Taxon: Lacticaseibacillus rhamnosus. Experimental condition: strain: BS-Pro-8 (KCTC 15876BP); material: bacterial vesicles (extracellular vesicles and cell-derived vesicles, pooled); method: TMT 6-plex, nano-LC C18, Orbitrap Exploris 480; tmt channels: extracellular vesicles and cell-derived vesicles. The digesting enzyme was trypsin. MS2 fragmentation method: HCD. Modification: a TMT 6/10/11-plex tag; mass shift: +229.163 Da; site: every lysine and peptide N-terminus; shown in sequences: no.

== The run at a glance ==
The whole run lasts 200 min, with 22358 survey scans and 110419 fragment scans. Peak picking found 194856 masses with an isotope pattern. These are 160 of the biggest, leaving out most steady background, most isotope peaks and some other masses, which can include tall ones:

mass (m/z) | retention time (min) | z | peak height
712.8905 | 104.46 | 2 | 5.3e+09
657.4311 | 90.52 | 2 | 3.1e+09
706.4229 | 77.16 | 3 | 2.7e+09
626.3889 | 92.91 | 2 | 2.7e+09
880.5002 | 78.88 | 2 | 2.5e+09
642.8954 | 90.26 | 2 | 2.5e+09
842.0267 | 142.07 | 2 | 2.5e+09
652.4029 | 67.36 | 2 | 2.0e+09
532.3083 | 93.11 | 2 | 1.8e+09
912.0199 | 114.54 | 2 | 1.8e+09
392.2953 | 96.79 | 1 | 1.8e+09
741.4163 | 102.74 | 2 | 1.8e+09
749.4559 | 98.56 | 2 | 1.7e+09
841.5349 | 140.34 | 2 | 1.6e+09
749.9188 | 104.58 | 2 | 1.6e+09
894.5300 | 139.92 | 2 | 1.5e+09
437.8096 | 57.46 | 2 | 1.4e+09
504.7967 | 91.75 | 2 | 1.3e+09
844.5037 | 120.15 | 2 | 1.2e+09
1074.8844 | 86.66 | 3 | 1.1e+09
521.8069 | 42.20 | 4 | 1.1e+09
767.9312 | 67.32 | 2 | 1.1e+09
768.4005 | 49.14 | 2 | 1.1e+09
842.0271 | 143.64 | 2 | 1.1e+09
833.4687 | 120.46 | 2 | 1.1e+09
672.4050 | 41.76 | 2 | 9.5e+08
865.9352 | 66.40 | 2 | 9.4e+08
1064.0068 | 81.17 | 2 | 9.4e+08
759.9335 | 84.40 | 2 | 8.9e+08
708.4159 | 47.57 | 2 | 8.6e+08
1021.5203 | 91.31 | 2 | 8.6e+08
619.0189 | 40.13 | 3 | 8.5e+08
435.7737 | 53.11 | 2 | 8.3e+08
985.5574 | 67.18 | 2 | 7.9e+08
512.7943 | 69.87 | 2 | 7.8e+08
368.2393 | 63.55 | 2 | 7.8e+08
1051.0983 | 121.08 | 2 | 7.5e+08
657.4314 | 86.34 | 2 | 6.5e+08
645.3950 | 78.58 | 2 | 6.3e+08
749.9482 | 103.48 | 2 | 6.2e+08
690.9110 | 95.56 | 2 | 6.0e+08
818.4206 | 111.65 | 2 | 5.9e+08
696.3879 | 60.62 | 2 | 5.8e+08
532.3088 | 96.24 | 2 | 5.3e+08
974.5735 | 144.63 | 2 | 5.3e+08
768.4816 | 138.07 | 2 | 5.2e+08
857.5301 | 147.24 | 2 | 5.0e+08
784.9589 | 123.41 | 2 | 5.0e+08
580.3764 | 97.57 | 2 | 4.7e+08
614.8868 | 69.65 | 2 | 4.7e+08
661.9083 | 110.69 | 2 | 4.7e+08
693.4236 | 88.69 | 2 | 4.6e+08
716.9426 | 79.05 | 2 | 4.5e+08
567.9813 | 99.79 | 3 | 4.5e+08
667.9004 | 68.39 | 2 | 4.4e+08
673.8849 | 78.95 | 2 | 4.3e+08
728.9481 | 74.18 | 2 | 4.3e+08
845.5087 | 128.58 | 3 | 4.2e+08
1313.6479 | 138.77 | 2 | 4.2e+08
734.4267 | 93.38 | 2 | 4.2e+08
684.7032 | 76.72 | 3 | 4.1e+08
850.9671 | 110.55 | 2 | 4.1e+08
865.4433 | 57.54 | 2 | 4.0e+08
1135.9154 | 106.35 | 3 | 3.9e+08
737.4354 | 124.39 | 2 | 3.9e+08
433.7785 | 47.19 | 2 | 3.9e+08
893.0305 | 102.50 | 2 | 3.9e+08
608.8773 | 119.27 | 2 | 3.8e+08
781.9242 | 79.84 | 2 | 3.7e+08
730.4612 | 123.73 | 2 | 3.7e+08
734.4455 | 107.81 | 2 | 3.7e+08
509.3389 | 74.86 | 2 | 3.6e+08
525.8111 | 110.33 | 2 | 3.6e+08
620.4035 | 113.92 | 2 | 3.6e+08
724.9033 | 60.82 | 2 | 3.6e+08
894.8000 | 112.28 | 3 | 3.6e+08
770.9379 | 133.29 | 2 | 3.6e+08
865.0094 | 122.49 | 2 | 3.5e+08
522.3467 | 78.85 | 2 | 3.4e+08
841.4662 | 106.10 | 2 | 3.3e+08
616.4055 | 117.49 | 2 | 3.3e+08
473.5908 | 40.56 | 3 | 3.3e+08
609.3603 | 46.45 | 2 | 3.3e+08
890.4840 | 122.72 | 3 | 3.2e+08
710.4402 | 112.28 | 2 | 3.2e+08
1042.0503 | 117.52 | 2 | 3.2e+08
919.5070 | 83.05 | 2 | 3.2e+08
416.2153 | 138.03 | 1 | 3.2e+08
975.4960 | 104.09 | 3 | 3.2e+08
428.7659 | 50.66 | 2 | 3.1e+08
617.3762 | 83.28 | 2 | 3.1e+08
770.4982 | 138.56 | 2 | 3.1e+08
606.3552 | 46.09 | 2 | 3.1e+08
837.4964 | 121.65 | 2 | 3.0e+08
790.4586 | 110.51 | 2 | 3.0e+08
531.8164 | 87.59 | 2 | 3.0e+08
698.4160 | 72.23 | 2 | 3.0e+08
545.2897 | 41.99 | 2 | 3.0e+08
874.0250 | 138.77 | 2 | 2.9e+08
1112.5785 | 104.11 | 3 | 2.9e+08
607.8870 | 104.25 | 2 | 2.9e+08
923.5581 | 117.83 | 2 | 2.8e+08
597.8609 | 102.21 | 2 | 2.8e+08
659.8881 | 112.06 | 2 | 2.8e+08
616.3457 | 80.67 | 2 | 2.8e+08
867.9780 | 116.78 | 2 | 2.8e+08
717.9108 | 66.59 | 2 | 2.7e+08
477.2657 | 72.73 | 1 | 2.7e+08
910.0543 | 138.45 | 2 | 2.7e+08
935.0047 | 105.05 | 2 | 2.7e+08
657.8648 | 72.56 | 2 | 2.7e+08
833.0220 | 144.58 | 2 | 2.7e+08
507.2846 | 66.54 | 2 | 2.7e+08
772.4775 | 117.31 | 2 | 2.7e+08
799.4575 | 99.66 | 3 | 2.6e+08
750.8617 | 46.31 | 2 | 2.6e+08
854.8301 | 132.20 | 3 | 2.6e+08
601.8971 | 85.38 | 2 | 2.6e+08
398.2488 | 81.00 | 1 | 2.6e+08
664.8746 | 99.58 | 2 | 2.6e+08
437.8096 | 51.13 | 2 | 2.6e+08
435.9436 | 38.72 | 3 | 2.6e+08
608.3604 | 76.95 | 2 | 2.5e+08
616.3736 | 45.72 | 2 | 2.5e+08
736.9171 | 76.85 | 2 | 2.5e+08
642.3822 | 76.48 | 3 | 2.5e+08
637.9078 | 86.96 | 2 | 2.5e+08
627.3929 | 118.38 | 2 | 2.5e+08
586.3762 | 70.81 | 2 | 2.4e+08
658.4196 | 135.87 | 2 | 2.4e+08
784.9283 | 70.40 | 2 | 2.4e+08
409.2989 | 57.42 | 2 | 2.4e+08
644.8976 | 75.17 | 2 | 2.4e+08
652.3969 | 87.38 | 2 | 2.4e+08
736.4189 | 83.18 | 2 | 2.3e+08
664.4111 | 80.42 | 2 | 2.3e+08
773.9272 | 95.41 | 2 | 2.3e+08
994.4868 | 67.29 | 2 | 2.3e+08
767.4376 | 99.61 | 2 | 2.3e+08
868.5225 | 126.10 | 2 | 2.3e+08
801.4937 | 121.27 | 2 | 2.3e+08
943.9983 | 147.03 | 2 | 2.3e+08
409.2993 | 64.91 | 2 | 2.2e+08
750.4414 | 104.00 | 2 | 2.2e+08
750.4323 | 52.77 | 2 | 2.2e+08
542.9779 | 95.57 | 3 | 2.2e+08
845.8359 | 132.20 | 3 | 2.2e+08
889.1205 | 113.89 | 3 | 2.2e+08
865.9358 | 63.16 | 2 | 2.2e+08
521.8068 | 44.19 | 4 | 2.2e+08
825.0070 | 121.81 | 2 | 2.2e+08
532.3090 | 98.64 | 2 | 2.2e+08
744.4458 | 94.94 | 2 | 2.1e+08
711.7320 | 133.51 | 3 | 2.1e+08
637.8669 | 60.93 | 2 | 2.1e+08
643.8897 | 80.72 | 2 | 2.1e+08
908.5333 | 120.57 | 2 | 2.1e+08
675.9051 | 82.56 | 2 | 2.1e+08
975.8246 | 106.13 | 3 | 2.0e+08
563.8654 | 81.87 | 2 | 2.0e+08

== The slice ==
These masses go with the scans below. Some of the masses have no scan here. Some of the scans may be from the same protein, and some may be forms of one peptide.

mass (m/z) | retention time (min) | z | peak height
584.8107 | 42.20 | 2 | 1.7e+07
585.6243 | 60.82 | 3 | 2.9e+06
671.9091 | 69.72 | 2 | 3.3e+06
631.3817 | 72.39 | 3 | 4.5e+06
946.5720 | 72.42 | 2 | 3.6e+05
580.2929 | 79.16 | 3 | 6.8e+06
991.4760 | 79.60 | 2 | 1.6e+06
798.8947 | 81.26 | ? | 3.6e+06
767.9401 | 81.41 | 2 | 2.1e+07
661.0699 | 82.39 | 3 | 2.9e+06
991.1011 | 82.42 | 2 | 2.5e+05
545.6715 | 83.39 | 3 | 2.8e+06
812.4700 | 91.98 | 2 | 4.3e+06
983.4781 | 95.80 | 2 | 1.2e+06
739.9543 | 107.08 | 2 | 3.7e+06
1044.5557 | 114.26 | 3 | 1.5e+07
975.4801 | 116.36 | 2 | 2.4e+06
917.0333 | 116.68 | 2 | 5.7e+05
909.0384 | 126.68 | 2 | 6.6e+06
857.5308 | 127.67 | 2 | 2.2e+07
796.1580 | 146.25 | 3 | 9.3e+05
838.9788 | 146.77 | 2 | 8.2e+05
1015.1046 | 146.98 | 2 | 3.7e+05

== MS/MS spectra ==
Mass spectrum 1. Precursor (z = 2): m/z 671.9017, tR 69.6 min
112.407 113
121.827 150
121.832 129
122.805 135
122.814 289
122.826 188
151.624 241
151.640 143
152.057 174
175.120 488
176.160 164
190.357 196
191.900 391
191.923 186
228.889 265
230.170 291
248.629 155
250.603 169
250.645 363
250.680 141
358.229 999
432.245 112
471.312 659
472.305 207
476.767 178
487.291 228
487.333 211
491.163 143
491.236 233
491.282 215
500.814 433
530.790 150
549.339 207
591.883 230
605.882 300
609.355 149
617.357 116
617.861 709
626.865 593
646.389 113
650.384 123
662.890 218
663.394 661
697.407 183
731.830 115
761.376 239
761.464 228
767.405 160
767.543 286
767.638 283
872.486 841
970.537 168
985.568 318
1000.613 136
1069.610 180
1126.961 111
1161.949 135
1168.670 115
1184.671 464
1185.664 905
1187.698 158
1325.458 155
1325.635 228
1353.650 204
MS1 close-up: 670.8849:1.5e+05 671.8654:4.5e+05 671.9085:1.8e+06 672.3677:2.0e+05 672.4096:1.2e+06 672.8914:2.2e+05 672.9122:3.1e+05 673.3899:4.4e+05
Labelled peaks: 175.12 (y1); 230.17 (cleaved tag); 358.23 (b1); 471.31 (b2); 646.39 (y6); 662.89 (p-H2O++); 663.39 (p-NH3++); 697.41 (b4); 872.49 (y8); 970.54 (b7); 985.57 (y9); 1069.61 (b8); 1168.67 (b9)
Proposed peptide: QIPETTAVVR
How sure: almost certain

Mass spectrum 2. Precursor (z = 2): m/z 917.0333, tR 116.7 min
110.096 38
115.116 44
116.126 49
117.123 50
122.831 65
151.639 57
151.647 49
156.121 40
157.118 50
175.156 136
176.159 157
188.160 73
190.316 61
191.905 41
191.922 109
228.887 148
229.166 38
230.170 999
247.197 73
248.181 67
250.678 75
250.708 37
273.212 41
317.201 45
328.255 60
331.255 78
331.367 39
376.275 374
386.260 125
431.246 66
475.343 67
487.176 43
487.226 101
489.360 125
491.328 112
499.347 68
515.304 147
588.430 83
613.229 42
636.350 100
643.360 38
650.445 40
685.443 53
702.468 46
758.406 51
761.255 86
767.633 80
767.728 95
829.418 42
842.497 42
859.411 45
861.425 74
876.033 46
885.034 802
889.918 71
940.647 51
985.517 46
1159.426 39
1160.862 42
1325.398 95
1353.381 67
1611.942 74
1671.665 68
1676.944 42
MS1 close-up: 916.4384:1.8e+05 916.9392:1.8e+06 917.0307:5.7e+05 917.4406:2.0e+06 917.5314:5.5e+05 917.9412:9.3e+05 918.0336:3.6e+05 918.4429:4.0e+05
Labelled peaks: 230.17 (cleaved tag); 273.21 (a1); 376.28 (y1); 475.34 (y2); 515.30 (b3); 588.43 (y3); 643.36 (b4); 758.41 (y12-NH3++); 829.42 (b6); 885.03 (p-CH4SO++); 985.52 (b8)
Proposed peptide: AVDQGEGVLM(ox)IVK
How sure: highly likely

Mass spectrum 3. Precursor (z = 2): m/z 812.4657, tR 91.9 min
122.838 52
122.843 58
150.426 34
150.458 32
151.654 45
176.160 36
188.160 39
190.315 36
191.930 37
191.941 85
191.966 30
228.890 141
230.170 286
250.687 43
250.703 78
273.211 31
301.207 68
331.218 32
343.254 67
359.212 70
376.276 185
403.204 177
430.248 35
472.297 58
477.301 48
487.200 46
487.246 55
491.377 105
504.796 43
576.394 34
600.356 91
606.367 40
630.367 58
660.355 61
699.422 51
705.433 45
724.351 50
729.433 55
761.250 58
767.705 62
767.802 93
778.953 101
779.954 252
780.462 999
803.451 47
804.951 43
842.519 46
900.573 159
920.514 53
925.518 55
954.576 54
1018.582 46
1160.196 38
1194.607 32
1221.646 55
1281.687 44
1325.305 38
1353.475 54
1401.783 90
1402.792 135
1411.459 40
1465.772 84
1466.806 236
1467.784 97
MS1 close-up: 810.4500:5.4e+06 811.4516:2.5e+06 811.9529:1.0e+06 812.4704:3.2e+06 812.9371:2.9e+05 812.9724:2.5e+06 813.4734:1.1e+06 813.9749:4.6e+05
Labelled peaks: 230.17 (cleaved tag); 343.25 (b1); 376.28 (y1); 472.30 (b2); 600.36 (b3); 606.37 (y3); 699.42 (b4); 705.43 (y4); 925.52 (y6); 1018.58 (b7); 1281.69 (y9)
Proposed peptide: IEQVGYVTEK
How sure: highly likely

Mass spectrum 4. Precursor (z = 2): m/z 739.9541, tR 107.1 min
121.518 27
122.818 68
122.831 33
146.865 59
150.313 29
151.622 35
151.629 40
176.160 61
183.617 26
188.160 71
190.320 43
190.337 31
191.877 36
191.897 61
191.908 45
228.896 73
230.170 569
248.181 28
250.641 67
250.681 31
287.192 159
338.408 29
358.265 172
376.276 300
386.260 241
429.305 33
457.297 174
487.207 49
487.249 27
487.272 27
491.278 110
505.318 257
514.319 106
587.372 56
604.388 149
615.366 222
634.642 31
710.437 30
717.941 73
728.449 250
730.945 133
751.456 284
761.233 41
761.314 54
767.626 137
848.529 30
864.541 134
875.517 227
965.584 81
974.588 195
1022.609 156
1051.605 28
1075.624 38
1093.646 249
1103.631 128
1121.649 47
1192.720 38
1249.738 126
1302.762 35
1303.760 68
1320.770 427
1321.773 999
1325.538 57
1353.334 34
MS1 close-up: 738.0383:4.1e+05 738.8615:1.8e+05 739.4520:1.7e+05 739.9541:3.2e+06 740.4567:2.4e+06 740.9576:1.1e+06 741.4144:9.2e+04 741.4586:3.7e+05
Labelled peaks: 230.17 (cleaved tag); 287.19 (b1); 358.27 (a2); 376.28 (y1); 386.26 (b2); 429.31 (a3); 457.30 (b3); 505.32 (y2); 514.32 (b4); 587.37 (a5); 604.39 (y3); 615.37 (b5); 710.44 (b6-H2O); 728.45 (b6); 730.95 (p-H2O++); 751.46 (y4); 864.54 (y5); 875.52 (b7); 965.58 (y6); 974.59 (b8); 1022.61 (y7); 1093.65 (y8); 1103.63 (b9); 1192.72 (y9)
Proposed peptide: GVAGTIFVEK
How sure: almost certain

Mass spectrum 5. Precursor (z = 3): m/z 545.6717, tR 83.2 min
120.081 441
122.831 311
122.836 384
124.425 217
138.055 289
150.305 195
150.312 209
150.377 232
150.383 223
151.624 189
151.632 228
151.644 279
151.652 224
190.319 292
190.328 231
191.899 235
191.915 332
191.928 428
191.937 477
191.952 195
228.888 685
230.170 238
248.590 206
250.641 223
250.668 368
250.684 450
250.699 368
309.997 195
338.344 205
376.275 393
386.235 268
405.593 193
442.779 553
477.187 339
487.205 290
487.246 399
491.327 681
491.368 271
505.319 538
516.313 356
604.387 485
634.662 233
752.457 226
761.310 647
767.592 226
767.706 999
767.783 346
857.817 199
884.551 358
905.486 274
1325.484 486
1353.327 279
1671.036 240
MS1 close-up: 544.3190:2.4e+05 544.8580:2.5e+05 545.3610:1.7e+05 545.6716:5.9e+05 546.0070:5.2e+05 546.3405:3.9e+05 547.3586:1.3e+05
Relative to scan 4, this peptide measures about 156.10 Da heavier. Recurring here: that scan's y1, y2 and y3. Shifted by that mass: that scan's b6 to 884.55 (b7 here).
Labelled peaks: 120.08 (imm(F)); 230.17 (cleaved tag); 376.28 (y1); 386.24 (b6++); 442.78 (b7++); 505.32 (y2); 516.31 (b8++); 604.39 (y3); 884.55 (b7)
Proposed peptide: RGVAGTIFVEK
How sure: more likely than not

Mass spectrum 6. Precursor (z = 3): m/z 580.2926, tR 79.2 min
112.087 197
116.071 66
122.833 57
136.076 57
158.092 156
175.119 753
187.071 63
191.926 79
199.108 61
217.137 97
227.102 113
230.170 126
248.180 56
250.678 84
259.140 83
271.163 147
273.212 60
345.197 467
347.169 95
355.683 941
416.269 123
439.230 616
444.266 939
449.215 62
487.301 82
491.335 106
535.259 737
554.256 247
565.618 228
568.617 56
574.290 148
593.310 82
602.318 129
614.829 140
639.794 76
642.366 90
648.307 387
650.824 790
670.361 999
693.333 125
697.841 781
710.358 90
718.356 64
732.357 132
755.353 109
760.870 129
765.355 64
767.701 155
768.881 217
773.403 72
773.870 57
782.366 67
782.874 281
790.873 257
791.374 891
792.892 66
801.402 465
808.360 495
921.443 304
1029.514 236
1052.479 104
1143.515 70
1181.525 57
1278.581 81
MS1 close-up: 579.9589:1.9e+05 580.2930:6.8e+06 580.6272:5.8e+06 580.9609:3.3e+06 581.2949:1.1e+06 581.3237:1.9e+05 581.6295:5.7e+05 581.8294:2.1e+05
Labelled peaks: 112.09 (imm(R-NH3)); 136.08 (imm(Y)); 158.09 (y1-NH3); 175.12 (y1); 199.11 (int(PE-CO)); 227.10 (int(PE)); 230.17 (cleaved tag); 259.14 (y2-NH3); 345.20 (b1); 347.17 (y5-NH3++); 355.68 (y5++); 416.27 (a2); 439.23 (y3); 444.27 (b2); 535.26 (y8++); 554.26 (y4); 574.29 (p-H2O+++); 593.31 (b8++); 639.79 (y10-NH3++); 642.37 (a4); 648.31 (y10++); 650.82 (b9++); 670.36 (b4); 693.33 (y5-NH3); 697.84 (y11++); 710.36 (y5); 732.36 (b10++); 773.40 (a5); 773.87 (b11-H2O++); 782.87 (b11++); 801.40 (b5); 808.36 (y6-NH3); 921.44 (y7-NH3); 1029.51 (b7); 1052.48 (y8-NH3); 1181.53 (y9-NH3); 1278.58 (y10-NH3)
Proposed peptide: DVPEMIDRDYTR
How sure: almost certain

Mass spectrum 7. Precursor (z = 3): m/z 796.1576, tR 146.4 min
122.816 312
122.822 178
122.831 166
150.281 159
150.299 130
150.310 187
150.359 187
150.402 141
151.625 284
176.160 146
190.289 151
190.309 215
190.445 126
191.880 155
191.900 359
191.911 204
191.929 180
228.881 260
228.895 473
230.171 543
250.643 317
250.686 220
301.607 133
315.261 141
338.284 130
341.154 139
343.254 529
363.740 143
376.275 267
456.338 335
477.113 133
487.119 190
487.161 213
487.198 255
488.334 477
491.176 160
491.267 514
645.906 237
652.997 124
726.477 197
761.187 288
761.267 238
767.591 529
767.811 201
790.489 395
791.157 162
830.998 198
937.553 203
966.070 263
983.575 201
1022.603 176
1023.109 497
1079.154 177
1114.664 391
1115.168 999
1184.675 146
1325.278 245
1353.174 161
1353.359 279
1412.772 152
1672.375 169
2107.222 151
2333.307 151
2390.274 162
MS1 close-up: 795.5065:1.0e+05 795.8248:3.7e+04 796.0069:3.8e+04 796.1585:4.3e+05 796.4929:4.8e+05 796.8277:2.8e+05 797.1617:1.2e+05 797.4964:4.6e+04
Labelled peaks: 230.17 (cleaved tag); 315.26 (a1); 343.25 (b1); 376.28 (y1); 456.34 (b2); 488.33 (y4++); 645.91 (y7++); 726.48 (b6); 790.49 (p-NH3+++); 831.00 (y11++); 937.55 (y14++); 966.07 (y15++); 983.58 (b9); 1022.60 (y16++)
Proposed peptide: IIGAAAEAGLSLDELKK
How sure: almost certain

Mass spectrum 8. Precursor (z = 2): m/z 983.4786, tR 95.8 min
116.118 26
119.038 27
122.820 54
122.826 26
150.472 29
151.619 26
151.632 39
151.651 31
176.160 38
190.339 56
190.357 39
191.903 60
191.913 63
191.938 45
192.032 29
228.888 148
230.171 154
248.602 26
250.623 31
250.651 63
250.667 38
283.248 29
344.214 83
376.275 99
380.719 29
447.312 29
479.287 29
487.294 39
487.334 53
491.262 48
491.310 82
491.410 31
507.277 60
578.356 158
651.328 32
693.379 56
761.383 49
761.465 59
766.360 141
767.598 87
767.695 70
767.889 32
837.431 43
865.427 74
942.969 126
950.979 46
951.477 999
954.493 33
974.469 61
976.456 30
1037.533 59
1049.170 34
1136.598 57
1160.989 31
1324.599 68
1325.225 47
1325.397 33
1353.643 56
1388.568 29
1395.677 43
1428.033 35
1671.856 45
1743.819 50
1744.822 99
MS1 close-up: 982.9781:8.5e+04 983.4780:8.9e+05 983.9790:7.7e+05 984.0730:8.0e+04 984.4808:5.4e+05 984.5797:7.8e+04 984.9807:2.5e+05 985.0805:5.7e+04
Labelled peaks: 230.17 (cleaved tag); 344.21 (b1); 376.28 (y1); 447.31 (y2); 479.29 (a2); 507.28 (b2); 578.36 (y3); 651.33 (b4); 693.38 (y4); 766.36 (b5); 837.43 (a6); 865.43 (b6); 951.48 (p-CH4SO++); 954.49 (y6); 974.47 (p-H2O++); 1037.53 (y7-CH4SO); 1136.60 (y8-CH4SO); 1324.60 (b10-CH4SO); 1395.68 (y11-CH4SO)
Proposed peptide: NYSGDVM(ox)NFDMAK
How sure: almost certain

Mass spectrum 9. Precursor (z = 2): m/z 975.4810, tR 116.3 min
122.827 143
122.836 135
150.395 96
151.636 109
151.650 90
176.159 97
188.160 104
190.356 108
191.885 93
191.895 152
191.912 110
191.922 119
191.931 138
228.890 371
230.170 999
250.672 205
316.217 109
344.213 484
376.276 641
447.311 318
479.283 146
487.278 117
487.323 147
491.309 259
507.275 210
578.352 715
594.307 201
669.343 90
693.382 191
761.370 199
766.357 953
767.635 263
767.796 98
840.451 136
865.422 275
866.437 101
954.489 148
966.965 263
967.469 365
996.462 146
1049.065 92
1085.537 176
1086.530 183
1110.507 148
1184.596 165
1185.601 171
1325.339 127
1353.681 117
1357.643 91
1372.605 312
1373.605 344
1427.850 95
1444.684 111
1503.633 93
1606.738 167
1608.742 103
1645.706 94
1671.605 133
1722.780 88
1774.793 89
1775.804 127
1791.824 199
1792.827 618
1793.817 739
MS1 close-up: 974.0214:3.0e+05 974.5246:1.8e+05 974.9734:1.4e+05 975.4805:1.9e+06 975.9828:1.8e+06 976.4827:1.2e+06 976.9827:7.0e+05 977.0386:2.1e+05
Against scan 8, this peptide measures about 16.00 Da lighter. The peaks in common include scan 8's b2, b5, b6, y1, y2, y3, y4 and y6.
Labelled peaks: 230.17 (cleaved tag); 316.22 (a1); 344.21 (b1); 376.28 (y1); 447.31 (y2); 479.28 (a2); 507.28 (b2); 578.35 (y3); 594.31 (b3); 693.38 (y4); 766.36 (b5); 840.45 (y5); 865.42 (b6); 954.49 (y6); 966.97 (p-NH3++); 967.47 (p-NH3++ isotope); 996.46 (b7); 1085.54 (y7); 1086.53 (y7 isotope); 1110.51 (b8); 1184.60 (y8); 1185.60 (y8 isotope); 1372.61 (b10); 1373.61 (b10 isotope); 1503.63 (b11); 1606.74 (y12)
Proposed peptide: NYSGDVMNFDMAK
How sure: almost certain

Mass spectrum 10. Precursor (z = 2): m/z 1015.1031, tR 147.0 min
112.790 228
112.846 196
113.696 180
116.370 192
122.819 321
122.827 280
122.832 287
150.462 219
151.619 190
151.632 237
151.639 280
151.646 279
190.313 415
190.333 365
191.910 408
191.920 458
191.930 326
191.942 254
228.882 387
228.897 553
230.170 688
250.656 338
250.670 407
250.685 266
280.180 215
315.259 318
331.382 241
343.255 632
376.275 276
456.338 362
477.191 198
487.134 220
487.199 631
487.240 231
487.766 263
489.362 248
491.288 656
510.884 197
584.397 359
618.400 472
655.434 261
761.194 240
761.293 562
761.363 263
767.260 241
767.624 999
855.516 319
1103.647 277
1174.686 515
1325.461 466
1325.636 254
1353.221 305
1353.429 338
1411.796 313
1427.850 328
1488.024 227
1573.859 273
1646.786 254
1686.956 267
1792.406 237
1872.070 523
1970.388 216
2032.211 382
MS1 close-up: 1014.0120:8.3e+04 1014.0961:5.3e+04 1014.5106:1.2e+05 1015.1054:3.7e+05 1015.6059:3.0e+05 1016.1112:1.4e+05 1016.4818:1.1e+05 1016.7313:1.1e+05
Against scan 7, this peptide measures about 357.26 Da lighter. Shared peaks include that scan's b1, b2 and y1.
Labelled peaks: 230.17 (cleaved tag); 315.26 (a1); 343.26 (b1); 376.28 (y1); 456.34 (b2); 489.36 (y2); 584.40 (b4); 618.40 (y3); 655.43 (b5); 855.52 (b7); 1103.65 (y8); 1174.69 (y9); 1411.80 (b13); 1573.86 (y14); 1686.96 (y15)
Proposed peptide: IIGAAAEAGLSLDELK
How sure: almost certain

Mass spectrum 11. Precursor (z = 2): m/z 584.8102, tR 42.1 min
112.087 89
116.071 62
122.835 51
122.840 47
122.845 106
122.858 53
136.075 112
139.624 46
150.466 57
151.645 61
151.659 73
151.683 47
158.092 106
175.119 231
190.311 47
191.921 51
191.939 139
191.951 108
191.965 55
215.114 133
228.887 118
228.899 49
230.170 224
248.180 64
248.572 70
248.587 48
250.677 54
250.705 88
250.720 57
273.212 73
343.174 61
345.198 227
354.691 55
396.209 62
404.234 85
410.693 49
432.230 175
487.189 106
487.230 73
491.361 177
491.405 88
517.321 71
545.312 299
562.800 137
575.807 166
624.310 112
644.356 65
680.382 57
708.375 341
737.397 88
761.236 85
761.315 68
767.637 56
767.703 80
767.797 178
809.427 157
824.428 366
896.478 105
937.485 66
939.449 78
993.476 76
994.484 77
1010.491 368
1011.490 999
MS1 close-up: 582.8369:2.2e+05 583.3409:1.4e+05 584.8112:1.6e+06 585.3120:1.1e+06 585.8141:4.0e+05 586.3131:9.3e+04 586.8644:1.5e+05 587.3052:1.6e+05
Labelled peaks: 112.09 (imm(R-NH3)); 136.08 (imm(Y)); 158.09 (y1-NH3); 175.12 (y1); 215.11 (y2-NH3); 230.17 (cleaved tag); 343.17 (y3-NH3); 345.20 (b1); 404.23 (a2); 432.23 (b2); 517.32 (a3); 545.31 (b3); 575.81 (p-H2O++); 624.31 (y5); 680.38 (a4); 708.38 (b4); 737.40 (y6); 809.43 (b5); 824.43 (y7); 937.49 (b6)
Proposed peptide: DSLYTQGR
How sure: almost certain

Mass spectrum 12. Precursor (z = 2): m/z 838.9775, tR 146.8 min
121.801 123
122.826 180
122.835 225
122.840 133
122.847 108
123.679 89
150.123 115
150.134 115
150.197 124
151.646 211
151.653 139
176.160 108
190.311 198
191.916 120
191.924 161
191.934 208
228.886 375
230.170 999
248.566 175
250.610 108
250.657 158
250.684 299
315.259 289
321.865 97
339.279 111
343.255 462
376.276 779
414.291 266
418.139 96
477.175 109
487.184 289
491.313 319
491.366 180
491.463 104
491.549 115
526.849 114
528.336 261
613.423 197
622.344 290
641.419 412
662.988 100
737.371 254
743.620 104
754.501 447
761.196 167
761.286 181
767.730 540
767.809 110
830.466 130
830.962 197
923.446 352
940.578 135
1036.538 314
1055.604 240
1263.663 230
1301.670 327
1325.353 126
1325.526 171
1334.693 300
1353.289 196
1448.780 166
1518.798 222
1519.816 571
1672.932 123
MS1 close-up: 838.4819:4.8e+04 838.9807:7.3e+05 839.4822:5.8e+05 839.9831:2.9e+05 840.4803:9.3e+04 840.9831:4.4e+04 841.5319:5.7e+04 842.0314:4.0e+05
Labelled peaks: 230.17 (cleaved tag); 315.26 (a1); 343.26 (b1); 376.28 (y1); 414.29 (b2); 528.34 (b3); 613.42 (a4); 622.34 (y3); 641.42 (b4); 737.37 (y4); 754.50 (b5); 830.47 (p-NH3++); 830.96 (p-NH3++ isotope); 923.45 (y5); 940.58 (b6); 1036.54 (y6); 1055.60 (b7); 1263.66 (y8); 1301.67 (b9); 1334.69 (y9)
Proposed peptide: IANIIWDMDK
How sure: almost certain

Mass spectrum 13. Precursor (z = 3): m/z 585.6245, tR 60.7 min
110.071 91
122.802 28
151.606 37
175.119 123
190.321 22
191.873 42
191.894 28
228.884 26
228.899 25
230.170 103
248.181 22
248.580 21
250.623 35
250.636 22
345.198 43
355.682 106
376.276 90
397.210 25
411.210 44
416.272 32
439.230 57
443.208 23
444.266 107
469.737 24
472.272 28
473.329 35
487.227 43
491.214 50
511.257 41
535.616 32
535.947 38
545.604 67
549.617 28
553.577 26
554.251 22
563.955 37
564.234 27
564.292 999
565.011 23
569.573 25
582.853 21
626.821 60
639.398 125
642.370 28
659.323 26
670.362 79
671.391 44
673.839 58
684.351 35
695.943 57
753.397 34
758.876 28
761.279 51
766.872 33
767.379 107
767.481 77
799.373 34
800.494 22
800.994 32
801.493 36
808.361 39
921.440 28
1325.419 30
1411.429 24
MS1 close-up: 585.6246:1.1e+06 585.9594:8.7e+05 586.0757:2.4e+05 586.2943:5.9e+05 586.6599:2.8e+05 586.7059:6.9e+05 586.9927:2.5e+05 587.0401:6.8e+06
Compared with scan 6, the neutral mass is about 16.00 Da heavier. The peaks in common include that scan's b1, b2, b4, y1, y3, y4 and y5++.
Labelled peaks: 175.12 (y1); 230.17 (cleaved tag); 345.20 (b1); 355.68 (y5++); 416.27 (a2); 439.23 (y3); 444.27 (b2); 469.74 (y7++); 554.25 (y4); 564.29 (p-CH4SO+++); 642.37 (a4); 670.36 (b4); 753.40 (b5-CH4SO); 808.36 (y6-NH3); 921.44 (y7-NH3)
Proposed peptide: DVPEM(ox)IDRDYTR
How sure: almost certain

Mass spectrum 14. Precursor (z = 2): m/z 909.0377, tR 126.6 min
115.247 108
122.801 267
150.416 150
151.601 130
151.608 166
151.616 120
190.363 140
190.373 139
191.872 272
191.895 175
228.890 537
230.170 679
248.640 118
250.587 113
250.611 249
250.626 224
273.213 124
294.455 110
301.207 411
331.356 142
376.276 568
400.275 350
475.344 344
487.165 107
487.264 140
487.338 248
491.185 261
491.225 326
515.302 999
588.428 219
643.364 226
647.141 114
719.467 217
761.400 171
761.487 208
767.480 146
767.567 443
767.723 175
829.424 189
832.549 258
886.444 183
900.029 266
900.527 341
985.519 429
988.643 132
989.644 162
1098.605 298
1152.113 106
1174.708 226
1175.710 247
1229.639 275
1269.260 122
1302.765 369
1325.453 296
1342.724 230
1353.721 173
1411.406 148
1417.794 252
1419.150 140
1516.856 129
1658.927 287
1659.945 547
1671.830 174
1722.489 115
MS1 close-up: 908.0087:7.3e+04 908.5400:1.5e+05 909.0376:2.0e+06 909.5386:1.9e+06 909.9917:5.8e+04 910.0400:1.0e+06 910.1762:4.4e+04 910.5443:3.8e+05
Compared with scan 2, this peptide measures about 15.99 Da lighter. The peaks in common include scan 2's b3, b4, b6, b8, y1, y2 and y3.
Labelled peaks: 230.17 (cleaved tag); 273.21 (a1); 301.21 (b1); 376.28 (y1); 400.28 (b2); 475.34 (y2); 515.30 (b3); 588.43 (y3); 643.36 (b4); 719.47 (y4); 829.42 (b6); 832.55 (y5); 886.44 (b7); 900.03 (p-H2O++); 900.53 (p-NH3++); 985.52 (b8); 988.64 (y7); 989.64 (y7 isotope); 1098.61 (b9); 1174.71 (y9); 1175.71 (y9 isotope); 1229.64 (b10); 1302.77 (y10); 1342.72 (b11); 1417.79 (y11); 1516.86 (y12)
Proposed peptide: AVDQGEGVLMIVK
How sure: almost certain

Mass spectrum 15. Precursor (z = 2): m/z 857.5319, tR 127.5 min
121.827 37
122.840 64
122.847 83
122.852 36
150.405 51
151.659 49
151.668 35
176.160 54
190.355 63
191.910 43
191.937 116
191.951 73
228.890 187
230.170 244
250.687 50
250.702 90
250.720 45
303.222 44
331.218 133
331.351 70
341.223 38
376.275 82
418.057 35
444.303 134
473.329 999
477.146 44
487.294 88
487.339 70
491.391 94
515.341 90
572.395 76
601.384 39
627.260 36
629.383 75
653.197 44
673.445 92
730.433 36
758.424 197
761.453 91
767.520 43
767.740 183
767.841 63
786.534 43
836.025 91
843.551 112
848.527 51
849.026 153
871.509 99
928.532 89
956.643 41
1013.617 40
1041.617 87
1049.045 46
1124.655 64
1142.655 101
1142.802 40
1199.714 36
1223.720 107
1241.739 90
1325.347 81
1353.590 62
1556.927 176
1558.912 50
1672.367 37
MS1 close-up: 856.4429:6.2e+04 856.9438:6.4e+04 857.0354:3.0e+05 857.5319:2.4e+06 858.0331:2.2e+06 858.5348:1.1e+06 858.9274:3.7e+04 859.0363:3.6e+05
Labelled peaks: 230.17 (cleaved tag); 303.22 (a1); 331.22 (b1); 376.28 (y1); 444.30 (b2); 473.33 (y2); 487.34 (a3); 515.34 (b3); 572.40 (y3); 601.38 (a4); 629.38 (b4); 673.45 (y4); 730.43 (a5); 758.42 (b5); 786.53 (y5); 843.55 (y6); 848.53 (p-H2O++); 849.03 (p-NH3++); 871.51 (b6); 928.53 (b7); 956.64 (y7); 1013.62 (a8); 1041.62 (b8); 1124.66 (b9-H2O); 1142.66 (b9); 1199.71 (y9); 1223.72 (b10-H2O); 1241.74 (b10)
Proposed peptide: TLANELGLTVPK
How sure: almost certain

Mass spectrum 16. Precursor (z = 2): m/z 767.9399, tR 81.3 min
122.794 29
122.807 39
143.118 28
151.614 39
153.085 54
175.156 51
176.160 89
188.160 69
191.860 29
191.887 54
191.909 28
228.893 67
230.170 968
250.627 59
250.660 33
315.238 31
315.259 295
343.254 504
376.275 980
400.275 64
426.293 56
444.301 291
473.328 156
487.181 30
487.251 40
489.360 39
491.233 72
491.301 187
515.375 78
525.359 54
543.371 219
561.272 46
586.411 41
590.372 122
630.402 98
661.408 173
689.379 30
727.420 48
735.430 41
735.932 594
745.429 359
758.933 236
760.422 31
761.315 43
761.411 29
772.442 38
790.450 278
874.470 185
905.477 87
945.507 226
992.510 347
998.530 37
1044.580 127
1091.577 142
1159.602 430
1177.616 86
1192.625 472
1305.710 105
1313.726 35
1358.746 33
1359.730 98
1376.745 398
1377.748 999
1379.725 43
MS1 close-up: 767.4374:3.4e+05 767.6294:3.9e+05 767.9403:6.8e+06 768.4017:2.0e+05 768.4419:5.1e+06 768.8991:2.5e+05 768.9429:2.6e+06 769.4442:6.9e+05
Labelled peaks: 230.17 (cleaved tag); 315.26 (a1); 343.25 (b1); 376.28 (y1); 426.29 (b2-H2O); 444.30 (b2); 491.30 (y2); 515.38 (a3); 525.36 (b3-H2O); 543.37 (b3); 590.37 (y3); 630.40 (b4); 661.41 (y4); 727.42 (b5-H2O); 745.43 (b5); 758.93 (p-H2O++); 772.44 (y5-H2O); 790.45 (y5); 874.47 (b6); 905.48 (y6); 945.51 (b7); 992.51 (y7); 1044.58 (b8); 1091.58 (y8); 1159.60 (b9); 1192.63 (y9)
Proposed peptide: ITVSDEAVDK
How sure: almost certain

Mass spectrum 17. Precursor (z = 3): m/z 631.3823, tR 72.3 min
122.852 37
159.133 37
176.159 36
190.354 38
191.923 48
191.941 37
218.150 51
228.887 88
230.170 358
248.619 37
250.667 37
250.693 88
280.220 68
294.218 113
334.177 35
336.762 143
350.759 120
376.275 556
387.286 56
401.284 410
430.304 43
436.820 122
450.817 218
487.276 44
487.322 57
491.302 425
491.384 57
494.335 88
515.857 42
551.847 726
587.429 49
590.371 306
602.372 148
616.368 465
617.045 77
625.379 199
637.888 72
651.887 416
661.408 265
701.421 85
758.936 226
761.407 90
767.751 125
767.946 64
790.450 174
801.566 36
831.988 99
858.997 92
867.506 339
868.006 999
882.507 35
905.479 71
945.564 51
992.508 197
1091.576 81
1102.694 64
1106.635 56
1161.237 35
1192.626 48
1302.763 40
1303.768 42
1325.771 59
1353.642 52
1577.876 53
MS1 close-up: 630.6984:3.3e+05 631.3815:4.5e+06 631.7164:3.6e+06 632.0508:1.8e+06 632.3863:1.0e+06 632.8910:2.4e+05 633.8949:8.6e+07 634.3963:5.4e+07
Compared with scan 16, this peptide measures about 357.26 Da heavier. Recurring here: scan 16's y2, y3, y4, y5, y6, y7, y8 and y9. Shifted by that mass: that scan's b2 to 801.57 (b3 here), b5 to 1102.69 (b6 here), b7 to 1302.76 (b8 here).
Labelled peaks: 230.17 (cleaved tag); 294.22 (b1++); 350.76 (b2++); 376.28 (y1); 401.28 (b3++); 450.82 (b4++); 491.30 (y2); 494.34 (b5++); 551.85 (b6++); 587.43 (b1); 590.37 (y3); 616.37 (b7++); 625.38 (p-H2O+++); 651.89 (b8++); 661.41 (y4); 701.42 (b9++); 758.94 (b10++); 790.45 (y5); 801.57 (b3); 905.48 (y6); 992.51 (y7); 1091.58 (y8); 1102.69 (b6); 1192.63 (y9); 1302.76 (b8); 1303.77 (b8 isotope)
Proposed peptide: KITVSDEAVDK
How sure: almost certain

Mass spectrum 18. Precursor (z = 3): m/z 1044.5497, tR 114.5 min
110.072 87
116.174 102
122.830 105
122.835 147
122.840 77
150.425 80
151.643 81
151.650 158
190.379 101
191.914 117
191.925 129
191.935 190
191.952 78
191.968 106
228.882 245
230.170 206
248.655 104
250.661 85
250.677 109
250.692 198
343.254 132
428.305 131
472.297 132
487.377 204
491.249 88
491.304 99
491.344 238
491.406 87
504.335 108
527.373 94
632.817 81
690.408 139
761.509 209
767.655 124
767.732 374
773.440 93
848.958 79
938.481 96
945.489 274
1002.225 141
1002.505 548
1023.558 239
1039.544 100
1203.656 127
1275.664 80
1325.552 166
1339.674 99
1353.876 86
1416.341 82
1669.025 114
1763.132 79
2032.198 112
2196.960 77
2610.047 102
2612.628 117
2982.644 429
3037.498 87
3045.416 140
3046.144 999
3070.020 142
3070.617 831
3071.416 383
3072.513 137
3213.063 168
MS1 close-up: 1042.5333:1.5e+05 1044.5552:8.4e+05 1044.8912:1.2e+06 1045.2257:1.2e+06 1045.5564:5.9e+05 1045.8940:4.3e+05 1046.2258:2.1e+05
Labelled peaks: 230.17 (cleaved tag); 343.25 (b1); 472.30 (b2); 938.48 (y7); 1023.56 (b14++)
Proposed peptide: IEQVGYVTEKDVPEM(ox)IDRDYTR at M+1
How sure: about even

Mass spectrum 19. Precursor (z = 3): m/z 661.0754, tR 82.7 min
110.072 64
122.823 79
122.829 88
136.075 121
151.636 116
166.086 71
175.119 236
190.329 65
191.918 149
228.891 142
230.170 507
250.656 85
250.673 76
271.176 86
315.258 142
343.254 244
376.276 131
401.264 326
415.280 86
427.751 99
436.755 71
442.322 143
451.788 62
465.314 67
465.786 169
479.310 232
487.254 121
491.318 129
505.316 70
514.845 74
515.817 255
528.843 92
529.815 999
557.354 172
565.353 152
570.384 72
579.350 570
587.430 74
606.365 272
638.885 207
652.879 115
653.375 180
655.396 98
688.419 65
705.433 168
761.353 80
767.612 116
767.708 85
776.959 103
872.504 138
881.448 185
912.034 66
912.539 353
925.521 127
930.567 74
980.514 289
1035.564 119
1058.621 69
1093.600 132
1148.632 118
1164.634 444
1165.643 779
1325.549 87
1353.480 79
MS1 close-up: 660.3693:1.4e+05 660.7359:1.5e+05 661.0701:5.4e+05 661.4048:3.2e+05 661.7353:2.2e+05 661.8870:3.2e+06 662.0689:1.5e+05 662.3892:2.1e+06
Compared with scan 3, the neutral mass is about 357.29 Da heavier. Recurring here: scan 3's y1, y3, y4 and y6.
Labelled peaks: 136.08 (imm(Y)); 230.17 (cleaved tag); 376.28 (y1); 415.28 (b3++); 479.31 (b4++); 505.32 (y2); 528.84 (b5++); 557.35 (b6++); 587.43 (b1); 606.37 (y3); 638.89 (b7++); 655.40 (p-NH3+++); 688.42 (b8++); 705.43 (y4); 925.52 (y6)
Proposed peptide: KIEQVGYVTEK
How sure: highly likely
Probably co-isolated: LVGATNSYIR [z=2] - 175.12 (y1); 442.32 (b2); 570.38 (b4); 872.50 (b7); 881.45 (y8); 980.51 (y9); 1035.56 (b8)

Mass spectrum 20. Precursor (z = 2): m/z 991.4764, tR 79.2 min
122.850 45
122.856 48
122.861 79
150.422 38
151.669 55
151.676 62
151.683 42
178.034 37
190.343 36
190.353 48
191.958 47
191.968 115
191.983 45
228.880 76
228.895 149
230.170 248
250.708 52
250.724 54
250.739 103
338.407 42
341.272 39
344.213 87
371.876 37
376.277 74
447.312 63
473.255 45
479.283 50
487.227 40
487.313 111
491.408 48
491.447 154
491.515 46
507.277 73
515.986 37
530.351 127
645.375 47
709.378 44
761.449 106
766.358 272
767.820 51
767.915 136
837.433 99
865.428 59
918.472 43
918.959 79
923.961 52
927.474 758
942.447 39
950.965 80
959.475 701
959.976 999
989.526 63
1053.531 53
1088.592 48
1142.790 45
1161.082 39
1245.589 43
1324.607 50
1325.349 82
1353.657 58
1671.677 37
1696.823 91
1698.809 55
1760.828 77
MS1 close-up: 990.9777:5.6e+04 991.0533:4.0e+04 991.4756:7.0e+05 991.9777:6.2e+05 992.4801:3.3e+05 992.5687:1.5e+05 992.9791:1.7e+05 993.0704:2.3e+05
Relative to scan 8, the neutral mass is about 16.00 Da heavier. Shared peaks include that scan's b1, b2, b5, b6, y1 and y2. Shifted by that mass: scan 8's y4 to 709.38.
Labelled peaks: 230.17 (cleaved tag); 344.21 (b1); 376.28 (y1); 447.31 (y2); 479.28 (a2); 507.28 (b2); 530.35 (y3-CH4SO); 645.38 (y4-CH4SO); 709.38 (y4); 766.36 (b5); 837.43 (a6); 865.43 (b6); 959.48 (p-CH4SO++); 959.98 (p-CH4SO++ isotope); 1053.53 (y7-CH4SO); 1324.61 (b10-CH4SO)
Proposed peptide: NYSGDVM(ox)NFDM(ox)AK
How sure: highly likely

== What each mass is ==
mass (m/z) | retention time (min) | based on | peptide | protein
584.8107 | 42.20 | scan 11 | DSLYTQGR | dhaK
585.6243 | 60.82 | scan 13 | DVPEM(ox)IDRDYTR | Uncharacterized protein (A0A2A5L757)
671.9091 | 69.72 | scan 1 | QIPETTAVVR | dhaK
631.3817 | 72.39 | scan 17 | KITVSDEAVDK | Uncharacterized protein (A0A2A5L757)
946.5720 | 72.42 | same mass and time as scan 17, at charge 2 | KITVSDEAVDK | Uncharacterized protein (A0A2A5L757)
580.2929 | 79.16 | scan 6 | DVPEMIDRDYTR | Uncharacterized protein (A0A2A5L757)
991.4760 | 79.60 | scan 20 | NYSGDVM(ox)NFDM(ox)AK | dhaK
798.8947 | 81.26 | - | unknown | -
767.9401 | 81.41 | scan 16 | ITVSDEAVDK | Uncharacterized protein (A0A2A5L757)
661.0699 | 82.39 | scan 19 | KIEQVGYVTEK | Uncharacterized protein (A0A2A5L757)
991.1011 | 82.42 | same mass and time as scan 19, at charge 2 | KIEQVGYVTEK | Uncharacterized protein (A0A2A5L757)
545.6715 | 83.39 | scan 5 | RGVAGTIFVEK (uncertain) | dhaK, if the peptide is right
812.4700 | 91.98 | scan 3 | IEQVGYVTEK | Uncharacterized protein (A0A2A5L757)
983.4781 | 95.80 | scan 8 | NYSGDVM(ox)NFDMAK | dhaK
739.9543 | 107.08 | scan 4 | GVAGTIFVEK | dhaK
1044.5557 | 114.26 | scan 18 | IEQVGYVTEKDVPEM(ox)IDRDYTR at M+1 (only a guess) | Uncharacterized protein (A0A2A5L757), if the peptide is right
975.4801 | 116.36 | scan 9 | NYSGDVMNFDMAK | dhaK
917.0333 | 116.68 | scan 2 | AVDQGEGVLM(ox)IVK | dhaK
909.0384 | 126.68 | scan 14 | AVDQGEGVLMIVK | dhaK
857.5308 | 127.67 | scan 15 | TLANELGLTVPK | Uncharacterized protein (A0A2A5L757)
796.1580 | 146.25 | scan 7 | IIGAAAEAGLSLDELKK | dhaK
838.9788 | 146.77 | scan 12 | IANIIWDMDK | Uncharacterized protein (A0A2A5L757)
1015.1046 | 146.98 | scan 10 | IIGAAAEAGLSLDELK | dhaK

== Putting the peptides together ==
- Scans 1, 2, 4, 7, 8, 9, 10, 11, 14 and 20: 7 peptides of Dihydroxyacetone kinase subunit DhaK (dhaK, A0AB74IFM6). These scans cover residues 29-38, 95-120, 143-150 and 152-178 of its 339 residues. Scan 5 may belong here too.
- Scans 3, 6, 12, 13, 15, 16, 17 and 19: 7 peptides of Uncharacterized protein (BWR10_07550, A0A2A5L757). These scans cover residues 15-25, 29-51, 82-91 and 101-112 of its 123 residues. Scan 18 may belong here too.